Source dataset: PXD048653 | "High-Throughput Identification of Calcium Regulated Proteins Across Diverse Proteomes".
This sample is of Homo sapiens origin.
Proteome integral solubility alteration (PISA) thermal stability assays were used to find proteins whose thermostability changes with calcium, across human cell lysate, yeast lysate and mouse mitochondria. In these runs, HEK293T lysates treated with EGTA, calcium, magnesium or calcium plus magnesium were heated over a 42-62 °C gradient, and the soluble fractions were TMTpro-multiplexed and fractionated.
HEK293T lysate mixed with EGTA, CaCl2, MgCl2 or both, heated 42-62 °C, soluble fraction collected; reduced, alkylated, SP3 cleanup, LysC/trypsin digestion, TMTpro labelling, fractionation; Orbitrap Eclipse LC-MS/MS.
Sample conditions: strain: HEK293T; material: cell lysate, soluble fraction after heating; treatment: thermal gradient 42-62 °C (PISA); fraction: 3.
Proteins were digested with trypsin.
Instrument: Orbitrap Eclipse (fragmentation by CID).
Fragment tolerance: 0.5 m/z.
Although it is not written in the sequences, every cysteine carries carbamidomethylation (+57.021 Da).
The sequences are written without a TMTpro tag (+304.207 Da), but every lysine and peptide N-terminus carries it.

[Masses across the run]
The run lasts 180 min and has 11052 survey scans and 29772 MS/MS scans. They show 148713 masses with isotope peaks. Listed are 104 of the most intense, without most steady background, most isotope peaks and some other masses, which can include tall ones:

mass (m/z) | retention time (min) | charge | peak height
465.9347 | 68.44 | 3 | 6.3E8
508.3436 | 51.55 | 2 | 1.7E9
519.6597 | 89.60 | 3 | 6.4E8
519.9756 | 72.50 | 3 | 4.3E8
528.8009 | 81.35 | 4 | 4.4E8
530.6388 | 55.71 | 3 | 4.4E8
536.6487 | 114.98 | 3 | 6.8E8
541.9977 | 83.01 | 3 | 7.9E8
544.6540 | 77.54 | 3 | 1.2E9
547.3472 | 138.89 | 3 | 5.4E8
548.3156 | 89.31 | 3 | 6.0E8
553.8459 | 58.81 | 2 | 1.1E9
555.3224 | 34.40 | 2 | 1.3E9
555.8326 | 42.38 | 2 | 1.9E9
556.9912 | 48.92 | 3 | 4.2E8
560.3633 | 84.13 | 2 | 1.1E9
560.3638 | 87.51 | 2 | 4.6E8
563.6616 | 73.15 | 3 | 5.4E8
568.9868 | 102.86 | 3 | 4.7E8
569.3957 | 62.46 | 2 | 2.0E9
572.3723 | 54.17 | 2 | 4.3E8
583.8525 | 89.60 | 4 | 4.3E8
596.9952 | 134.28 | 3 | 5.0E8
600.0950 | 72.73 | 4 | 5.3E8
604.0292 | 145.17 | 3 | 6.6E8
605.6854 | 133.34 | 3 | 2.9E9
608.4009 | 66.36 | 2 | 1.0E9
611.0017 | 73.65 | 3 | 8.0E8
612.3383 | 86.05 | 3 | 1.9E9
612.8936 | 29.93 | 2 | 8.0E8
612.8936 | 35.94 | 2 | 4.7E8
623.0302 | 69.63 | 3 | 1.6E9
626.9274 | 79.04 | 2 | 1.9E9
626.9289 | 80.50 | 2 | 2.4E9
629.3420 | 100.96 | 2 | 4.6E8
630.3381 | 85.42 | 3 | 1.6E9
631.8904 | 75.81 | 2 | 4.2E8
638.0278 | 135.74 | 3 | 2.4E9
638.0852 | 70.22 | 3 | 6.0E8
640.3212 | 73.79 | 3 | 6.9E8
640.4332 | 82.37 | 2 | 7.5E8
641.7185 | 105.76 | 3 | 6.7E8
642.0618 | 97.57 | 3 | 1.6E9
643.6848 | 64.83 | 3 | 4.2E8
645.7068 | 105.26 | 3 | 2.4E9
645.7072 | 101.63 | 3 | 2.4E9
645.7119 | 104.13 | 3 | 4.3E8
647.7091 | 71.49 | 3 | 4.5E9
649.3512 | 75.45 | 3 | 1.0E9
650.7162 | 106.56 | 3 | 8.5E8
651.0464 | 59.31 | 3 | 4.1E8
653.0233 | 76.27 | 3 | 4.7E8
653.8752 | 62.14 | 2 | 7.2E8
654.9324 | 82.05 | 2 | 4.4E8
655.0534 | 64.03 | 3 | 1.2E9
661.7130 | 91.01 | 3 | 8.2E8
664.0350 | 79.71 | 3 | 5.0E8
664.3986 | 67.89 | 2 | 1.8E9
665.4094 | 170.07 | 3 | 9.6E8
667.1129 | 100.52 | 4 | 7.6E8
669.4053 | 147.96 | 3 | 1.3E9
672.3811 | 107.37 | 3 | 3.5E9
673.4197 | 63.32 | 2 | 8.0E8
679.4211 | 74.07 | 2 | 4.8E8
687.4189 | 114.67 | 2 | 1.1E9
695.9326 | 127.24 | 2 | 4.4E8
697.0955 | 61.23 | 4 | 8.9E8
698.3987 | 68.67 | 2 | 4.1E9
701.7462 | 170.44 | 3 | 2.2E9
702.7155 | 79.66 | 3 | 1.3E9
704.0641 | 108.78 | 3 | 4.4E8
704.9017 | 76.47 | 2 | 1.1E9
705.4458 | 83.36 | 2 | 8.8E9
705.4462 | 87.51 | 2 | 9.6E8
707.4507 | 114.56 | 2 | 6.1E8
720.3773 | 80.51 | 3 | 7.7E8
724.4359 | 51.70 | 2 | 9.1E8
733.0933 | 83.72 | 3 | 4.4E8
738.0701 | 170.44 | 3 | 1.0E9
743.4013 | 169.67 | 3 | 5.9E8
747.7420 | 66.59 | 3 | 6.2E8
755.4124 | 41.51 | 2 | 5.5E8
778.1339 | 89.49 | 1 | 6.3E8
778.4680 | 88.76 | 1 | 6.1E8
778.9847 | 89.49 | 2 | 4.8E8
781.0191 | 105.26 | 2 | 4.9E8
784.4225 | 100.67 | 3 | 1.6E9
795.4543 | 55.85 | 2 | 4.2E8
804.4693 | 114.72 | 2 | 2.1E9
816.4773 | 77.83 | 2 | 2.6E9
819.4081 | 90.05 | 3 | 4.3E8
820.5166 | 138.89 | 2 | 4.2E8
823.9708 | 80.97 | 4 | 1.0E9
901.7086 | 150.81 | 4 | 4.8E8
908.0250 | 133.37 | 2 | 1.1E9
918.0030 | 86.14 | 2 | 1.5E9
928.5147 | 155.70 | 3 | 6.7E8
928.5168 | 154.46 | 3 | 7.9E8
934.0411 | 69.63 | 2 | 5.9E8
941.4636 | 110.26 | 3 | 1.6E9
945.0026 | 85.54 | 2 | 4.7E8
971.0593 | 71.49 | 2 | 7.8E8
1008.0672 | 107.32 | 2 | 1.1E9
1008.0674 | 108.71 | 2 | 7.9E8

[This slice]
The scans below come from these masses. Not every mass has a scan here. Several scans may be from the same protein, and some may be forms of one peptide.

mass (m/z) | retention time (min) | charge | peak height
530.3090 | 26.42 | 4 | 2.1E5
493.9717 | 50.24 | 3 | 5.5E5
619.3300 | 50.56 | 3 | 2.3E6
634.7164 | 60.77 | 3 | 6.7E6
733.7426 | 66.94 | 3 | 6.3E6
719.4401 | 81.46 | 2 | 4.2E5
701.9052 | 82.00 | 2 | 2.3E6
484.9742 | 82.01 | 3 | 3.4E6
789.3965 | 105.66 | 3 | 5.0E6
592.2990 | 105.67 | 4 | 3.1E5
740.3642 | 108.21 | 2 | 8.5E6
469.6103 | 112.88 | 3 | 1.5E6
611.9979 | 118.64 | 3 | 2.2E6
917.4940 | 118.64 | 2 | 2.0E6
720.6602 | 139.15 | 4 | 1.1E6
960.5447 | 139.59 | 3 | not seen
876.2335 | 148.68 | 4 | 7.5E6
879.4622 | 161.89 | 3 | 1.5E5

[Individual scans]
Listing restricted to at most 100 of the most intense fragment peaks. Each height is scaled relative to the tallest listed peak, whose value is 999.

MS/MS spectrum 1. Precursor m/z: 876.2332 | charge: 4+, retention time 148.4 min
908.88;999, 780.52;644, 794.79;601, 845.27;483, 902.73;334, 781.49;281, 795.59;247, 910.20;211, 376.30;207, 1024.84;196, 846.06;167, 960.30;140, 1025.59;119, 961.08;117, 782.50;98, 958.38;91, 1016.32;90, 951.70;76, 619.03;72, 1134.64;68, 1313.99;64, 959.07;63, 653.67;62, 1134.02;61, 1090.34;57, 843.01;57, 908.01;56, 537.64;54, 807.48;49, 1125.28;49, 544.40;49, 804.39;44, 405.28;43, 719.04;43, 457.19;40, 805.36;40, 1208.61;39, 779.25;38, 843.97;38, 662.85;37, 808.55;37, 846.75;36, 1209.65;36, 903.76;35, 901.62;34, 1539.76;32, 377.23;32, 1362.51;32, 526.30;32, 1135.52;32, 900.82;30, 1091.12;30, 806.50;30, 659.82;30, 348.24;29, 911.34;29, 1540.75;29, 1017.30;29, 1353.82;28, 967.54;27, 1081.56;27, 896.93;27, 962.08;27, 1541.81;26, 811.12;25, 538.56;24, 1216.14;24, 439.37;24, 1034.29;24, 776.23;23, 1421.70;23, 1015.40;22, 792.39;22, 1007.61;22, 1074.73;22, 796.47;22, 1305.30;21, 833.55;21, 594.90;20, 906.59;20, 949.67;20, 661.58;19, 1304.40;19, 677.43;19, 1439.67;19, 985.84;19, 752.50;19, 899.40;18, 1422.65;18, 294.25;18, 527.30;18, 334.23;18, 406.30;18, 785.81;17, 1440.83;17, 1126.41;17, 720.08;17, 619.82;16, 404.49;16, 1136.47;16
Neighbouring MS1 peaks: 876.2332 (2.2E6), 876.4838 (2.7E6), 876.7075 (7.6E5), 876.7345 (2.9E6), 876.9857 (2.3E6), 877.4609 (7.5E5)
Shortlist: {"APPPLPPVYSMETETPTAEDIQLLKR": 0.99}
Peak assignments:
ion	m/z
b(5)	780.52
y(11)²⁺	794.79
y(12)²⁺	845.27
b(5) iso1	781.49
b(1)	376.30
y(15)²⁺	1024.84
y(14)²⁺	960.30
b(15)²⁺	958.38
b(13)²⁺	843.01
b(1) iso1	377.23
a(1)	348.24
y(6)	1074.73
y(4)	833.55

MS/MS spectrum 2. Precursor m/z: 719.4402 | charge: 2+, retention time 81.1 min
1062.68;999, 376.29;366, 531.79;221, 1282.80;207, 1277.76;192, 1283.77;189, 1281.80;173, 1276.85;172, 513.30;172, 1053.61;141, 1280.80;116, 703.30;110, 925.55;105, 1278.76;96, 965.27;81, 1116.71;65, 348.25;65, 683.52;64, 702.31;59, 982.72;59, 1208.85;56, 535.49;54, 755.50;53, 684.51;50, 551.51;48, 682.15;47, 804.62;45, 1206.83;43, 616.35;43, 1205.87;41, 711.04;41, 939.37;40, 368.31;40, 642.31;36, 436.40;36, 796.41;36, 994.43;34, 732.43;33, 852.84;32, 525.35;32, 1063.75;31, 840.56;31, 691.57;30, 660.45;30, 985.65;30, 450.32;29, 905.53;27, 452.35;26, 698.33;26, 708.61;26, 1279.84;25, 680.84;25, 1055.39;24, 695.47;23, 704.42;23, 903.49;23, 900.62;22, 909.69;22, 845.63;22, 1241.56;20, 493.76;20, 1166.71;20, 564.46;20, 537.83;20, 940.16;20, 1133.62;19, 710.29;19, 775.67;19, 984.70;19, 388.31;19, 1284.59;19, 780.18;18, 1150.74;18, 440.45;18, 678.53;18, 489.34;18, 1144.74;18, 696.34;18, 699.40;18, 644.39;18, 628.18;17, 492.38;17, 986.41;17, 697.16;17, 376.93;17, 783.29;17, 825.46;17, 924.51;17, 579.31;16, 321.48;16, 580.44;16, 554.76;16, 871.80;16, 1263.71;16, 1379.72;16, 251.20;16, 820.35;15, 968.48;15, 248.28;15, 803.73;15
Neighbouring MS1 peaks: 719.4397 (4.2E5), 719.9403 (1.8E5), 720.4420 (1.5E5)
Shortlist: {"APPLLEGAPLR": 0.99}
Peak assignments:
ion	m/z
y(10)	1062.68
b(1)	376.29
y(10)²⁺	531.79
y(5)	513.30
b(8)	1053.61
b(6)	925.55
a(1)	348.25
b(4)	683.52
b(7)	982.72
y(7)	755.50
y(3)-NH3	368.31
y(6)	642.31
y(10) iso1	1063.75

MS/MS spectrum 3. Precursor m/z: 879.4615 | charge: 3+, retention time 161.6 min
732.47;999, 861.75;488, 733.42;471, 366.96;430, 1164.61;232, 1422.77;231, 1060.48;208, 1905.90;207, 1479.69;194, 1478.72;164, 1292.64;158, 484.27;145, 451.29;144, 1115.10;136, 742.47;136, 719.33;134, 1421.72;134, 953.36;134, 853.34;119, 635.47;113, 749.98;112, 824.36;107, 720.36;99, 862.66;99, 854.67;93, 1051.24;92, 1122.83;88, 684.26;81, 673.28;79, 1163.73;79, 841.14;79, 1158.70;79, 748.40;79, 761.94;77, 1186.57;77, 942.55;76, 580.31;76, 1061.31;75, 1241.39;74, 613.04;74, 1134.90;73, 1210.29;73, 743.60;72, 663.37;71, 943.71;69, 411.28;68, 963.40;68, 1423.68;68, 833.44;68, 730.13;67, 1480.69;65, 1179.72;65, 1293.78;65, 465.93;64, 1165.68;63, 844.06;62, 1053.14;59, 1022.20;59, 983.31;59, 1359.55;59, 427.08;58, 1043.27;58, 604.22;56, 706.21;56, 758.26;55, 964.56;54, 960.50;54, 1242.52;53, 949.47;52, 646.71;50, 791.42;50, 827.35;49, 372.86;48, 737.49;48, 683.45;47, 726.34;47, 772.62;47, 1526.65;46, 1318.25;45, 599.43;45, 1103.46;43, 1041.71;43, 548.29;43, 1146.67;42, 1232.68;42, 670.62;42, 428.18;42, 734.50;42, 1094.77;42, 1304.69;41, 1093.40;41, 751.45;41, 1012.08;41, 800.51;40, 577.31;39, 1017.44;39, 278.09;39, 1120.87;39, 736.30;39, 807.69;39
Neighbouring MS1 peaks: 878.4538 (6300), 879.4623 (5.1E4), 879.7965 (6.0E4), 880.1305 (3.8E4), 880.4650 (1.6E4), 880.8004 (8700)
Shortlist: {"LWDPFSLEEGPAEEPPSK": 0.99}
Peak assignments:
ion	m/z
y(4)	732.47
y(4) iso1	733.42
y(4)²⁺	366.96
b(10)	1478.72
b(8)	1292.64
y(1)	451.29
b(3)	719.33
b(9)	1421.72
b(14)²⁺	953.36
y(3)	635.47
b(12)²⁺	824.36
b(7)	1163.73
y(8)	1158.70
b(8) iso1	1293.78
y(11)²⁺	737.49

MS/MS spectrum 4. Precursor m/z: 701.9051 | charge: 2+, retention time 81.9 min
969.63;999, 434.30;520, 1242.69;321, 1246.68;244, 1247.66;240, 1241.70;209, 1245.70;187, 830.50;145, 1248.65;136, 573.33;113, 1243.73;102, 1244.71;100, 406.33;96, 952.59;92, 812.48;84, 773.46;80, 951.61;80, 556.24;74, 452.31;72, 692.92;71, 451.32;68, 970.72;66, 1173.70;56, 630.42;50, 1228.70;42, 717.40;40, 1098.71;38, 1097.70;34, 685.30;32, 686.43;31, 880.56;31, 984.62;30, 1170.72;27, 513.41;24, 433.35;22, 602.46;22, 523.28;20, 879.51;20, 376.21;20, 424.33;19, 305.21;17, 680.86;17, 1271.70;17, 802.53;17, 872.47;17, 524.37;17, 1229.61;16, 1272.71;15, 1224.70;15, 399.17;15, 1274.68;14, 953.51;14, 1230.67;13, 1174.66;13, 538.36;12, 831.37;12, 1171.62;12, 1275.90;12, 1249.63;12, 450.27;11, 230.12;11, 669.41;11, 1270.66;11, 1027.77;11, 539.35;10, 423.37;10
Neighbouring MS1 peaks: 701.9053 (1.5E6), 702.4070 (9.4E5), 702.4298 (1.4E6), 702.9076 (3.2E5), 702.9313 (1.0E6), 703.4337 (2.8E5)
Shortlist: {"EPVSLPGIMR": 0.99}
Peak assignments:
ion	m/z
y(9)	969.63
b(1)	434.30
b(5)	830.50
y(5)	573.33
a(1)	406.33
y(9)-NH3	952.59
b(5)-H2O	812.48
y(7)	773.46
y(9)-H2O	951.61
y(5)-NH3	556.24
parent-H2O²⁺	692.92
y(9) iso1	970.72
b(3)	630.42
b(9)	1228.70
b(4)	717.40
b(8)	1097.70
b(7)	984.62
b(2)-H2O	513.41
a(3)	602.46
b(9) iso1	1229.61
y(9)-NH3 iso1	953.51
b(5) iso1	831.37

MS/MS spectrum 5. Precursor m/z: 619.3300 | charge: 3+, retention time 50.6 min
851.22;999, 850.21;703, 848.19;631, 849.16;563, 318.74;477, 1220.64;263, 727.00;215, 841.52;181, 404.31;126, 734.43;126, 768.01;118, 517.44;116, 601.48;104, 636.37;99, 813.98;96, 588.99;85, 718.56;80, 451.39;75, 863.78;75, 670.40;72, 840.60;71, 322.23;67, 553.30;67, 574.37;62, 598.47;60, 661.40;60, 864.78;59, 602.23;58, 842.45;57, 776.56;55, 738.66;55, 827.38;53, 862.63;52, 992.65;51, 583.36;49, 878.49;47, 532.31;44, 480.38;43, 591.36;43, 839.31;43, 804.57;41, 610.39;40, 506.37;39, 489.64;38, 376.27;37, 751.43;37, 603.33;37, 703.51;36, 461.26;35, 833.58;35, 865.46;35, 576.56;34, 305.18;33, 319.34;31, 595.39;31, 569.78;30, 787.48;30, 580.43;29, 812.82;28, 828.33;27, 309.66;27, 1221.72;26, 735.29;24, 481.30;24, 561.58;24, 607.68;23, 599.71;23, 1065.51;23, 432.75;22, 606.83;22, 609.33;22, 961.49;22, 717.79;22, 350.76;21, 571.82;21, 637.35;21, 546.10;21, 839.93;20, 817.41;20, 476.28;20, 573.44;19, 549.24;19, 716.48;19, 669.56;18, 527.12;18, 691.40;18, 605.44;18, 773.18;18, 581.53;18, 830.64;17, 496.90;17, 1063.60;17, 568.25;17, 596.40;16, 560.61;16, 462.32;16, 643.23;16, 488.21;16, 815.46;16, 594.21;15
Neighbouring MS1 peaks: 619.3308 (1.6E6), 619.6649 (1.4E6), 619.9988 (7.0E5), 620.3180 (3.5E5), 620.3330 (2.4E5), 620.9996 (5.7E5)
Shortlist: {"VIGSGCNLDSARFR": 0.99}
Peak assignments:
ion	m/z
y(5)²⁺	318.74
b(9)	1220.64
y(13)²⁺	727.00
b(13)²⁺	841.52
b(1)	404.31
y(6)-NH3	734.43
b(12)²⁺	768.01
b(2)	517.44
y(5)	636.37
b(5)	718.56
y(12)²⁺	670.40
y(2)	322.23
b(8)²⁺	553.30
b(3)	574.37
y(10)²⁺	598.47
b(4)	661.40
b(7)	992.65
b(6)	878.49
y(4)-NH3	532.31
y(6)	751.43
y(3)-NH3	461.26
y(2)-NH3	305.18
y(9)²⁺	569.78
b(9) iso1	1221.72
y(6)-NH3 iso1	735.29
y(7)²⁺	432.75
y(5) iso1	637.35

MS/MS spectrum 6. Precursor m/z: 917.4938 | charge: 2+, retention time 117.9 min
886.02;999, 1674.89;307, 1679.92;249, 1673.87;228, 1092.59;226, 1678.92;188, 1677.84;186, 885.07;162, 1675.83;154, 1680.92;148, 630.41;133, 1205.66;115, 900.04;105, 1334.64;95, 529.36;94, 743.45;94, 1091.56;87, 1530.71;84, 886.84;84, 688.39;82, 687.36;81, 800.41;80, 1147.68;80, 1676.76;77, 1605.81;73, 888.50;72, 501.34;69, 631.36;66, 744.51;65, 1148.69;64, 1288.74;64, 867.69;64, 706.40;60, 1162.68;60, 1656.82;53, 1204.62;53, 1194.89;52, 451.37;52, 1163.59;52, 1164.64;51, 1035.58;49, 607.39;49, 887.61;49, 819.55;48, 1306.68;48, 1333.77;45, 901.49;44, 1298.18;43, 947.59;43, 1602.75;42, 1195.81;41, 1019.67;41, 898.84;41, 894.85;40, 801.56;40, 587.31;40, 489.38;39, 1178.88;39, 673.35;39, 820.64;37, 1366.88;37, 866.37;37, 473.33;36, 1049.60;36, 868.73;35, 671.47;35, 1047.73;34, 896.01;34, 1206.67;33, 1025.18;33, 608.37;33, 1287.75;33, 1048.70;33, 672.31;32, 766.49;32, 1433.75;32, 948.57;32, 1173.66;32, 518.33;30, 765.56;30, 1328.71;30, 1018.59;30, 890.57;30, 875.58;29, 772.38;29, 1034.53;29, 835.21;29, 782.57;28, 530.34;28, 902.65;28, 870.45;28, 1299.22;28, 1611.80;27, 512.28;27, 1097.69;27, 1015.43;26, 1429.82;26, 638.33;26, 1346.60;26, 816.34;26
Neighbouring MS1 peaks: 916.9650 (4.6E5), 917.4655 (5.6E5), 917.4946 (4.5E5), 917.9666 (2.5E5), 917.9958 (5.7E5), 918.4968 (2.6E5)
Shortlist: {"PVELGFAESAPAWR": 0.90}
Peak assignments:
ion	m/z
b(3)	630.41
y(4)	529.36
b(4)	743.45
y(10)	1091.56
y(6)	687.36
b(5)	800.41
b(8)	1147.68
b(2)	501.34
b(3) iso1	631.36
b(8) iso1	1148.69
y(11)	1204.62
y(12)	1333.77
b(6)	947.59
b(5) iso1	801.56
a(2)	473.33
b(10)-H2O	1287.75
b(6) iso1	948.57
b(7)	1018.59
y(9)	1034.53
b(5)-H2O	782.57
y(4) iso1	530.34
y(8)-NH3	870.45
y(4)-NH3	512.28
y(7)	816.34

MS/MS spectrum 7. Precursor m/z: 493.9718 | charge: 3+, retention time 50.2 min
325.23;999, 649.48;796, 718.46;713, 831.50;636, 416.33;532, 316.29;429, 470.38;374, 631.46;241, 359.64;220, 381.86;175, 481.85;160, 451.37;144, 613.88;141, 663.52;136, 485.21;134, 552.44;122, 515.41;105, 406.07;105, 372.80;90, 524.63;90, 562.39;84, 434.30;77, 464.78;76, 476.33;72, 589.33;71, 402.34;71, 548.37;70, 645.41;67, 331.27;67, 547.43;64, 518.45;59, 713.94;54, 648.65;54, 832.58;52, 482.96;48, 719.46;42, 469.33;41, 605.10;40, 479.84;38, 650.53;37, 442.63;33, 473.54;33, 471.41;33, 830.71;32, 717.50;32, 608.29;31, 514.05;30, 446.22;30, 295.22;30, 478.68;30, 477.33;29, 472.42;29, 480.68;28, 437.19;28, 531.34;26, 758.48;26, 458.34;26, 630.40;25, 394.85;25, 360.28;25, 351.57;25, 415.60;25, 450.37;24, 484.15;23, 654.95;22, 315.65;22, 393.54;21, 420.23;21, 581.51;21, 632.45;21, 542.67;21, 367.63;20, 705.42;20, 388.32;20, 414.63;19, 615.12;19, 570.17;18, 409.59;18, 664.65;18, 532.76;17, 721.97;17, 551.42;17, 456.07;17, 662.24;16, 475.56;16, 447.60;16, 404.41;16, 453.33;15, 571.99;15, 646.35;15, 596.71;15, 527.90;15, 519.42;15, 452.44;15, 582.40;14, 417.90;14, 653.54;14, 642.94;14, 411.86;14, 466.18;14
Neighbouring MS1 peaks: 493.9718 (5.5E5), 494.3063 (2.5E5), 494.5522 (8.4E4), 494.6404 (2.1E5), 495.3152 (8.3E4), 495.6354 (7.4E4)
Shortlist: {"NVAELPTK": 0.99}
Peak assignments:
ion	m/z
y(3)²⁺	325.23
y(3)	649.48
b(4)	718.46
b(5)	831.50
b(5)²⁺	416.33
y(3)-H2O	631.46
b(4)²⁺	359.64
y(4)²⁺	381.86
y(6)²⁺	481.85
y(1)	451.37
y(2)	552.44
b(7)²⁺	515.41
y(4)-H2O²⁺	372.80
b(3)	589.33
b(2)	518.45
b(5) iso1	832.58
b(4) iso1	719.46
y(3) iso1	650.53
b(2) iso1	519.42
y(1) iso1	452.44

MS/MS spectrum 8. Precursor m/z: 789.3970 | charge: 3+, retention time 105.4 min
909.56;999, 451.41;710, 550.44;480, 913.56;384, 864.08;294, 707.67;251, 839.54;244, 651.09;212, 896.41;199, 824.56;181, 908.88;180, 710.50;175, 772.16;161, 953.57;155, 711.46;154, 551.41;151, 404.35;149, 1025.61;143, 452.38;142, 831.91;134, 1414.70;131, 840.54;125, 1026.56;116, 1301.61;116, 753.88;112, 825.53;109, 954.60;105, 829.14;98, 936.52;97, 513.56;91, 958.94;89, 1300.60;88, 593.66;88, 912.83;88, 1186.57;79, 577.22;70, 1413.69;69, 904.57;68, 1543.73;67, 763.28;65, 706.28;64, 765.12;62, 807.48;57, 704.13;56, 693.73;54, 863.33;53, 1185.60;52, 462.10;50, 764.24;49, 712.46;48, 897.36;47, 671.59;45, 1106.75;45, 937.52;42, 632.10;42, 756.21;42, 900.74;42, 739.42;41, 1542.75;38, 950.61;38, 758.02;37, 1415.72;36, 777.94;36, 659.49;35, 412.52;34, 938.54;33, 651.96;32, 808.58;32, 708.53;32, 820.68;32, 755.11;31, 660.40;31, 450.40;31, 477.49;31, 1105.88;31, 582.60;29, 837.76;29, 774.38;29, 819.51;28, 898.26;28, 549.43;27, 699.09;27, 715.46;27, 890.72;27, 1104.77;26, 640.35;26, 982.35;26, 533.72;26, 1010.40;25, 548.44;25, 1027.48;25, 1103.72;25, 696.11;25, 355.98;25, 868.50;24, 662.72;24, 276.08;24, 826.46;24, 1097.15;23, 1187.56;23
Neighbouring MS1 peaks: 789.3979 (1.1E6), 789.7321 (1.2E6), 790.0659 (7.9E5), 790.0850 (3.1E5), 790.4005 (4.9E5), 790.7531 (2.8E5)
Shortlist: {"VSGYQWCDIENCVK": 0.99}
Peak assignments:
ion	m/z
y(1)	451.41
y(2)	550.44
b(9)²⁺	707.67
b(5)	839.54
b(8)²⁺	651.09
y(4)	824.56
b(12)²⁺	908.88
y(3)	710.50
b(10)²⁺	772.16
y(5)	953.57
y(2) iso1	551.41
b(1)	404.35
b(6)	1025.61
y(1) iso1	452.38
b(5) iso1	840.54
b(6) iso1	1026.56
y(4) iso1	825.53
y(5) iso1	954.60
b(11)²⁺	829.14
y(5)-NH3	936.52
b(6)²⁺	513.56
b(8)	1300.60
b(7)²⁺	593.66
b(9)	1413.69
y(4)-NH3	807.48
b(7)	1185.60
y(8)²⁺	671.59
y(5)-NH3 iso1	937.52
b(10)	1542.75
y(4)-NH3 iso1	808.58
b(3)	548.44

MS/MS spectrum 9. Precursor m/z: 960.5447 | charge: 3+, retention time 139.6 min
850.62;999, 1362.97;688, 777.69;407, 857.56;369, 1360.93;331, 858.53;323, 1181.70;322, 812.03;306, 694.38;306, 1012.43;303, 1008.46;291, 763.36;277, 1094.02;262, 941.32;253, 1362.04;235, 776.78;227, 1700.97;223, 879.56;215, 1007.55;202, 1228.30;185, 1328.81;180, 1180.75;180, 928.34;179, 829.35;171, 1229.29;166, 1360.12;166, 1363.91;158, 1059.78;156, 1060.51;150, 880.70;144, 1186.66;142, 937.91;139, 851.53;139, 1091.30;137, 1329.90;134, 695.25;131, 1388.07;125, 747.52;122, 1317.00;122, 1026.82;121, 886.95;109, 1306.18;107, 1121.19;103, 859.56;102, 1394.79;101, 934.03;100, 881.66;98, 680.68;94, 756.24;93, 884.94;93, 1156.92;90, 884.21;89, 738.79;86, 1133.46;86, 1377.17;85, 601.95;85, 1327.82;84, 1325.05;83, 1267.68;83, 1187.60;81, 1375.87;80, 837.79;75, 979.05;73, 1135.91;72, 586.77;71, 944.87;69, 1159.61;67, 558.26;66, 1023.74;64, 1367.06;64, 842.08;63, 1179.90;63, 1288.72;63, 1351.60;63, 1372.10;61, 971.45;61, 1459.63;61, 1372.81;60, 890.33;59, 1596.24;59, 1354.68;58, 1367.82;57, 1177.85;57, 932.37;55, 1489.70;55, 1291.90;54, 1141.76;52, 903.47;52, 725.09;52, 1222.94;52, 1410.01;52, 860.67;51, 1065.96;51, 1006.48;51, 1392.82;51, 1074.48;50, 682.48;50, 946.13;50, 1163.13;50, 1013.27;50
Shortlist: {"TIEDEDLKFPLIYGEGK": 0.98}
Peak assignments:
ion	m/z
b(9)²⁺	850.62
y(5)	857.56
y(4)	694.38
b(12)²⁺	1012.43
b(4)	763.36
b(6)	1007.55
y(8)	1180.75
b(15)²⁺	1186.66
y(4) iso1	695.25
y(9)	1327.82

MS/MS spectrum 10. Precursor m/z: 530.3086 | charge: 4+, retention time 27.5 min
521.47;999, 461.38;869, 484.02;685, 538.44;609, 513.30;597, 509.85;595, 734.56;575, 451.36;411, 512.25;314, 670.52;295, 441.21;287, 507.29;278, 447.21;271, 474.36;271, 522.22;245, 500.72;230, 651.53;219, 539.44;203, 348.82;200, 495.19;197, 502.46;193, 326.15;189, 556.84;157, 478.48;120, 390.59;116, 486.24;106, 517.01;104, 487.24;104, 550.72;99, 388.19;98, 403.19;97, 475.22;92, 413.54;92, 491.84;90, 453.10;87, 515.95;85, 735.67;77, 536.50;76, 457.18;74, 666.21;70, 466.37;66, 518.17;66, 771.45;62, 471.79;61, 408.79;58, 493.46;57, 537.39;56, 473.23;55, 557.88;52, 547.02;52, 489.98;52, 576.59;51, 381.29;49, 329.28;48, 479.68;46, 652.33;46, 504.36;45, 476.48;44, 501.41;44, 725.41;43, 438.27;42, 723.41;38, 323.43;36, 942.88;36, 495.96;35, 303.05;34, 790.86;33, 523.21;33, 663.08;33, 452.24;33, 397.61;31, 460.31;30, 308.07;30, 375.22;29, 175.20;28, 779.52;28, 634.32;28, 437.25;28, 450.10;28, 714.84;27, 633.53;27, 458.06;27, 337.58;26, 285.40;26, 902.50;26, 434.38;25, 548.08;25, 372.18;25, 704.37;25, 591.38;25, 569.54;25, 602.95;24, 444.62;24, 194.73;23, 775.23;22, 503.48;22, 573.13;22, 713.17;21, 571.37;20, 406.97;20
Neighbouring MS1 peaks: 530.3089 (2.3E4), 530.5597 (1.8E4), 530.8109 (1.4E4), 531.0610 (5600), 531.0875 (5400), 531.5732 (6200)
Shortlist: {"RPSNSTPPPTQLSK": 0.95}
Peak assignments:
ion	m/z
b(1)	461.38
y(2)	538.44
b(11)²⁺	734.56
y(1)	451.36
b(10)²⁺	670.52
b(6)²⁺	474.36
y(3)	651.53
y(2) iso1	539.44
y(4)²⁺	390.59
y(3) iso1	652.33
y(1) iso1	452.24
y(4)	779.52

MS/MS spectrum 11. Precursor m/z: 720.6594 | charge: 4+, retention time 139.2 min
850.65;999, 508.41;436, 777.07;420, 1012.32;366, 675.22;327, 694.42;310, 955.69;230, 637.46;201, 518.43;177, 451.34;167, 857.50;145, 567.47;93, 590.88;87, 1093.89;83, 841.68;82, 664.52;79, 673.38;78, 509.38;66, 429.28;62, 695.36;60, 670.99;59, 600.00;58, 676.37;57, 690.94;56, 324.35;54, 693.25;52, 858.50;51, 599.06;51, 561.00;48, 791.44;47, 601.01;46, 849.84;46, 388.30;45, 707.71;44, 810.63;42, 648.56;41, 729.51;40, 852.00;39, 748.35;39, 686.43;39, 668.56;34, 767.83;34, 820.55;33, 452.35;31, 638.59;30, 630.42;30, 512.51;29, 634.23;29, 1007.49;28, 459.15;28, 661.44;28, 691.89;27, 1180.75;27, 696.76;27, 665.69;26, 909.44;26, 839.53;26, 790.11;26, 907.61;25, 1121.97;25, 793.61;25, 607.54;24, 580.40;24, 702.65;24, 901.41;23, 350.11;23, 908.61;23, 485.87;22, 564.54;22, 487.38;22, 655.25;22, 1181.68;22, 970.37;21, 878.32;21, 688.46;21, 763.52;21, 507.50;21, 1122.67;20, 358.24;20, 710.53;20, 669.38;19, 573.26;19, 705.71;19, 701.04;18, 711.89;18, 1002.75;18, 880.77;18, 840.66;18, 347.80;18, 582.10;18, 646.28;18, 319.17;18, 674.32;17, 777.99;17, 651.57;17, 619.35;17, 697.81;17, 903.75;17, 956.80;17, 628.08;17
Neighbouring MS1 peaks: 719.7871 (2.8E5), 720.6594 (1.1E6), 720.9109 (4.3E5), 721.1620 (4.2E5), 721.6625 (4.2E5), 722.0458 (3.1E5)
Same neutral mass as scan 9, at another charge and at about the same time. Shared peaks include scan 9's b(4), b(6), b(9)²⁺, b(12)²⁺, y(4), y(5) and y(8).
Shortlist: {"TIEDEDLKFPLIYGEGK": 0.99}
Peak assignments:
ion	m/z
b(9)²⁺	850.65
y(2)	508.41
b(8)²⁺	777.07
b(12)²⁺	1012.32
y(4)	694.42
b(11)²⁺	955.69
y(3)	637.46
y(1)	451.34
y(5)	857.50
y(8)²⁺	590.88
b(13)²⁺	1093.89
b(9)-H2O²⁺	841.68
y(9)²⁺	664.52
y(2) iso1	509.38
y(4) iso1	695.36
y(5) iso1	858.50
y(1) iso1	452.35
y(3) iso1	638.59
b(3)-H2O	630.42
b(6)	1007.49
y(8)	1180.75
y(5)-H2O	839.53
y(8) iso1	1181.68
b(4)	763.52
y(5)-H2O iso1	840.66

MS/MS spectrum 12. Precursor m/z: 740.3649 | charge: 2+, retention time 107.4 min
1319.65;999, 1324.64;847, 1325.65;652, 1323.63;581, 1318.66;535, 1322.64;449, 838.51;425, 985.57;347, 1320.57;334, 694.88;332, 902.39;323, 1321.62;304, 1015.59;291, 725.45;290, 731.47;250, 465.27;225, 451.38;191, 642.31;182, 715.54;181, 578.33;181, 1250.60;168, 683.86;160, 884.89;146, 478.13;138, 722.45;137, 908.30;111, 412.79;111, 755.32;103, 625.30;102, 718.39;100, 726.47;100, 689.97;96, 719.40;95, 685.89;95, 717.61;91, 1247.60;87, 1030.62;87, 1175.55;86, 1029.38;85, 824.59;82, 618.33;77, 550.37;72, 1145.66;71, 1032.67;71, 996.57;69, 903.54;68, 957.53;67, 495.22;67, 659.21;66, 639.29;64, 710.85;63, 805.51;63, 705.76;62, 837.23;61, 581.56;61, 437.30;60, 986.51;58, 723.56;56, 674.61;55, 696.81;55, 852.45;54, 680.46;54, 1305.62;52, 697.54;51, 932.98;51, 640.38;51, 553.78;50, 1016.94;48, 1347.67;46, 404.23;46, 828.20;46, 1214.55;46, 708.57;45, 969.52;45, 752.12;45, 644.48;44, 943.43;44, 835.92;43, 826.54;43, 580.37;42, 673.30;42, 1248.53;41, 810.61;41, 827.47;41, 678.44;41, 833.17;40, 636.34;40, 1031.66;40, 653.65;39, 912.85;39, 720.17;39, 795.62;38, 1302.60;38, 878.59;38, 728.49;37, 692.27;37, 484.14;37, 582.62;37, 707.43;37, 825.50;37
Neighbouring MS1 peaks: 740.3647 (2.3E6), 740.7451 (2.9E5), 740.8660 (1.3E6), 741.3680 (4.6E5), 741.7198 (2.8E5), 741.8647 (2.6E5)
Shortlist: {"CIFLFCCR": 0.99}
Peak assignments:
ion	m/z
b(4)	838.51
b(5)	985.57
y(6)	902.39
y(7)	1015.59
b(3)	725.45
parent-H2O²⁺	731.47
b(1)	465.27
y(4)	642.31
b(2)	578.33
y(3)-NH3	478.13
y(5)	755.32
y(4)-NH3	625.30
b(3) iso1	726.47
a(2)	550.37
b(6)	1145.66
y(6) iso1	903.54
a(5)	957.53
y(3)	495.22
a(1)	437.30
b(5) iso1	986.51
b(7)	1305.62
b(3)-H2O	707.43

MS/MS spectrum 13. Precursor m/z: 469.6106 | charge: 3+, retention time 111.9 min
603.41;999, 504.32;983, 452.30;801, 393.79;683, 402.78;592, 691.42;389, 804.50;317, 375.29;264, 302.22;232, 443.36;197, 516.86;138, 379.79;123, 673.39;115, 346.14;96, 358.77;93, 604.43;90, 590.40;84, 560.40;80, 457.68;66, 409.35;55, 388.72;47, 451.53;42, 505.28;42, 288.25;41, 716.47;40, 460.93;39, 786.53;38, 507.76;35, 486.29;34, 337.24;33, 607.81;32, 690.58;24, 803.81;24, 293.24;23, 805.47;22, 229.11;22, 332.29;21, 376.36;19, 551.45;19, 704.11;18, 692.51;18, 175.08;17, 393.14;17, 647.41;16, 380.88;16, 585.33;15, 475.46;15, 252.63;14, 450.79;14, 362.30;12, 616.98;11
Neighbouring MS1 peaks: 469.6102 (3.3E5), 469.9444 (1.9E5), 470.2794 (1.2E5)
Shortlist: {"GLDTLVESIR": 0.99}
Peak assignments:
ion	m/z
y(5)	603.41
y(4)	504.32
b(6)²⁺	452.30
b(5)-H2O²⁺	393.79
b(5)²⁺	402.78
b(4)	691.42
b(5)	804.50
y(3)	375.29
y(5)²⁺	302.22
b(6)-H2O²⁺	443.36
b(7)²⁺	516.86
b(4)-H2O	673.39
b(4)²⁺	346.14
y(6)²⁺	358.77
y(5) iso1	604.43
b(3)	590.40
b(8)²⁺	560.40
y(7)²⁺	409.35
y(4) iso1	505.28
y(2)	288.25
y(6)	716.47
b(5)-H2O	786.53
y(4)-H2O	486.29
y(5)-H2O²⁺	293.24
b(5) iso1	805.47
y(3) iso1	376.36
b(4) iso1	692.51
b(1)	362.30

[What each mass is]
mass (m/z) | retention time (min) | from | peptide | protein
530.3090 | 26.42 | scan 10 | RPSNSTPPPTQLSK | PPP2R5D
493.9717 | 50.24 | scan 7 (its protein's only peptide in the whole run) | NVAELPTK | USP1 (rests on one peptide)
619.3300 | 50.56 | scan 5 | VIGSGCNLDSARFR | LDHA (or a close relative)
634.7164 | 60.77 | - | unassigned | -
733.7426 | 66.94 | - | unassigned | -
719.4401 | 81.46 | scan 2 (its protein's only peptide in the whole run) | APPLLEGAPLR | TAF6 (rests on one peptide)
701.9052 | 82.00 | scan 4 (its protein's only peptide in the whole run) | EPVSLPGIMR | LMO7 (rests on one peptide)
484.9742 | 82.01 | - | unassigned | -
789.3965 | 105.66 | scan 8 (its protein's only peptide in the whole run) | VSGYQWCDIENCVK | CCNE1 (rests on one peptide)
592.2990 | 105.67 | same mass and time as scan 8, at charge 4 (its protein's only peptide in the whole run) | VSGYQWCDIENCVK | CCNE1 (rests on one peptide)
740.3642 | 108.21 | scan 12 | CIFLFCCR | PDCD2
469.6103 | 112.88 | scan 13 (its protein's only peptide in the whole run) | GLDTLVESIR | BCL10 (rests on one peptide)
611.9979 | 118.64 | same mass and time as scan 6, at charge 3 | PVELGFAESAPAWR | PDCD2
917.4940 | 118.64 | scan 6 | PVELGFAESAPAWR | PDCD2
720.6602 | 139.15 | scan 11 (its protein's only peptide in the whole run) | TIEDEDLKFPLIYGEGK | PPM1H (rests on one peptide)
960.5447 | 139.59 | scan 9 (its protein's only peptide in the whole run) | TIEDEDLKFPLIYGEGK | PPM1H (rests on one peptide)
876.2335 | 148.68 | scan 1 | APPPLPPVYSMETETPTAEDIQLLKR | PPP2R5D
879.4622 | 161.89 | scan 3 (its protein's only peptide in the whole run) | LWDPFSLEEGPAEEPPSK | TET3 (rests on one peptide)

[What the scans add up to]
- Scans 1 and 10: 2 peptides of Serine/threonine-protein phosphatase 2A 56 kDa regulatory subunit delta isoform (PPP2R5D, Q14738). These scans cover residues 58-71 and 524-549 of its 602 residues.
- Scans 6 and 12: 2 peptides of Programmed cell death protein 2 (PDCD2, Q16342). These scans cover residues 8-21 and 78-85 of its 344 residues.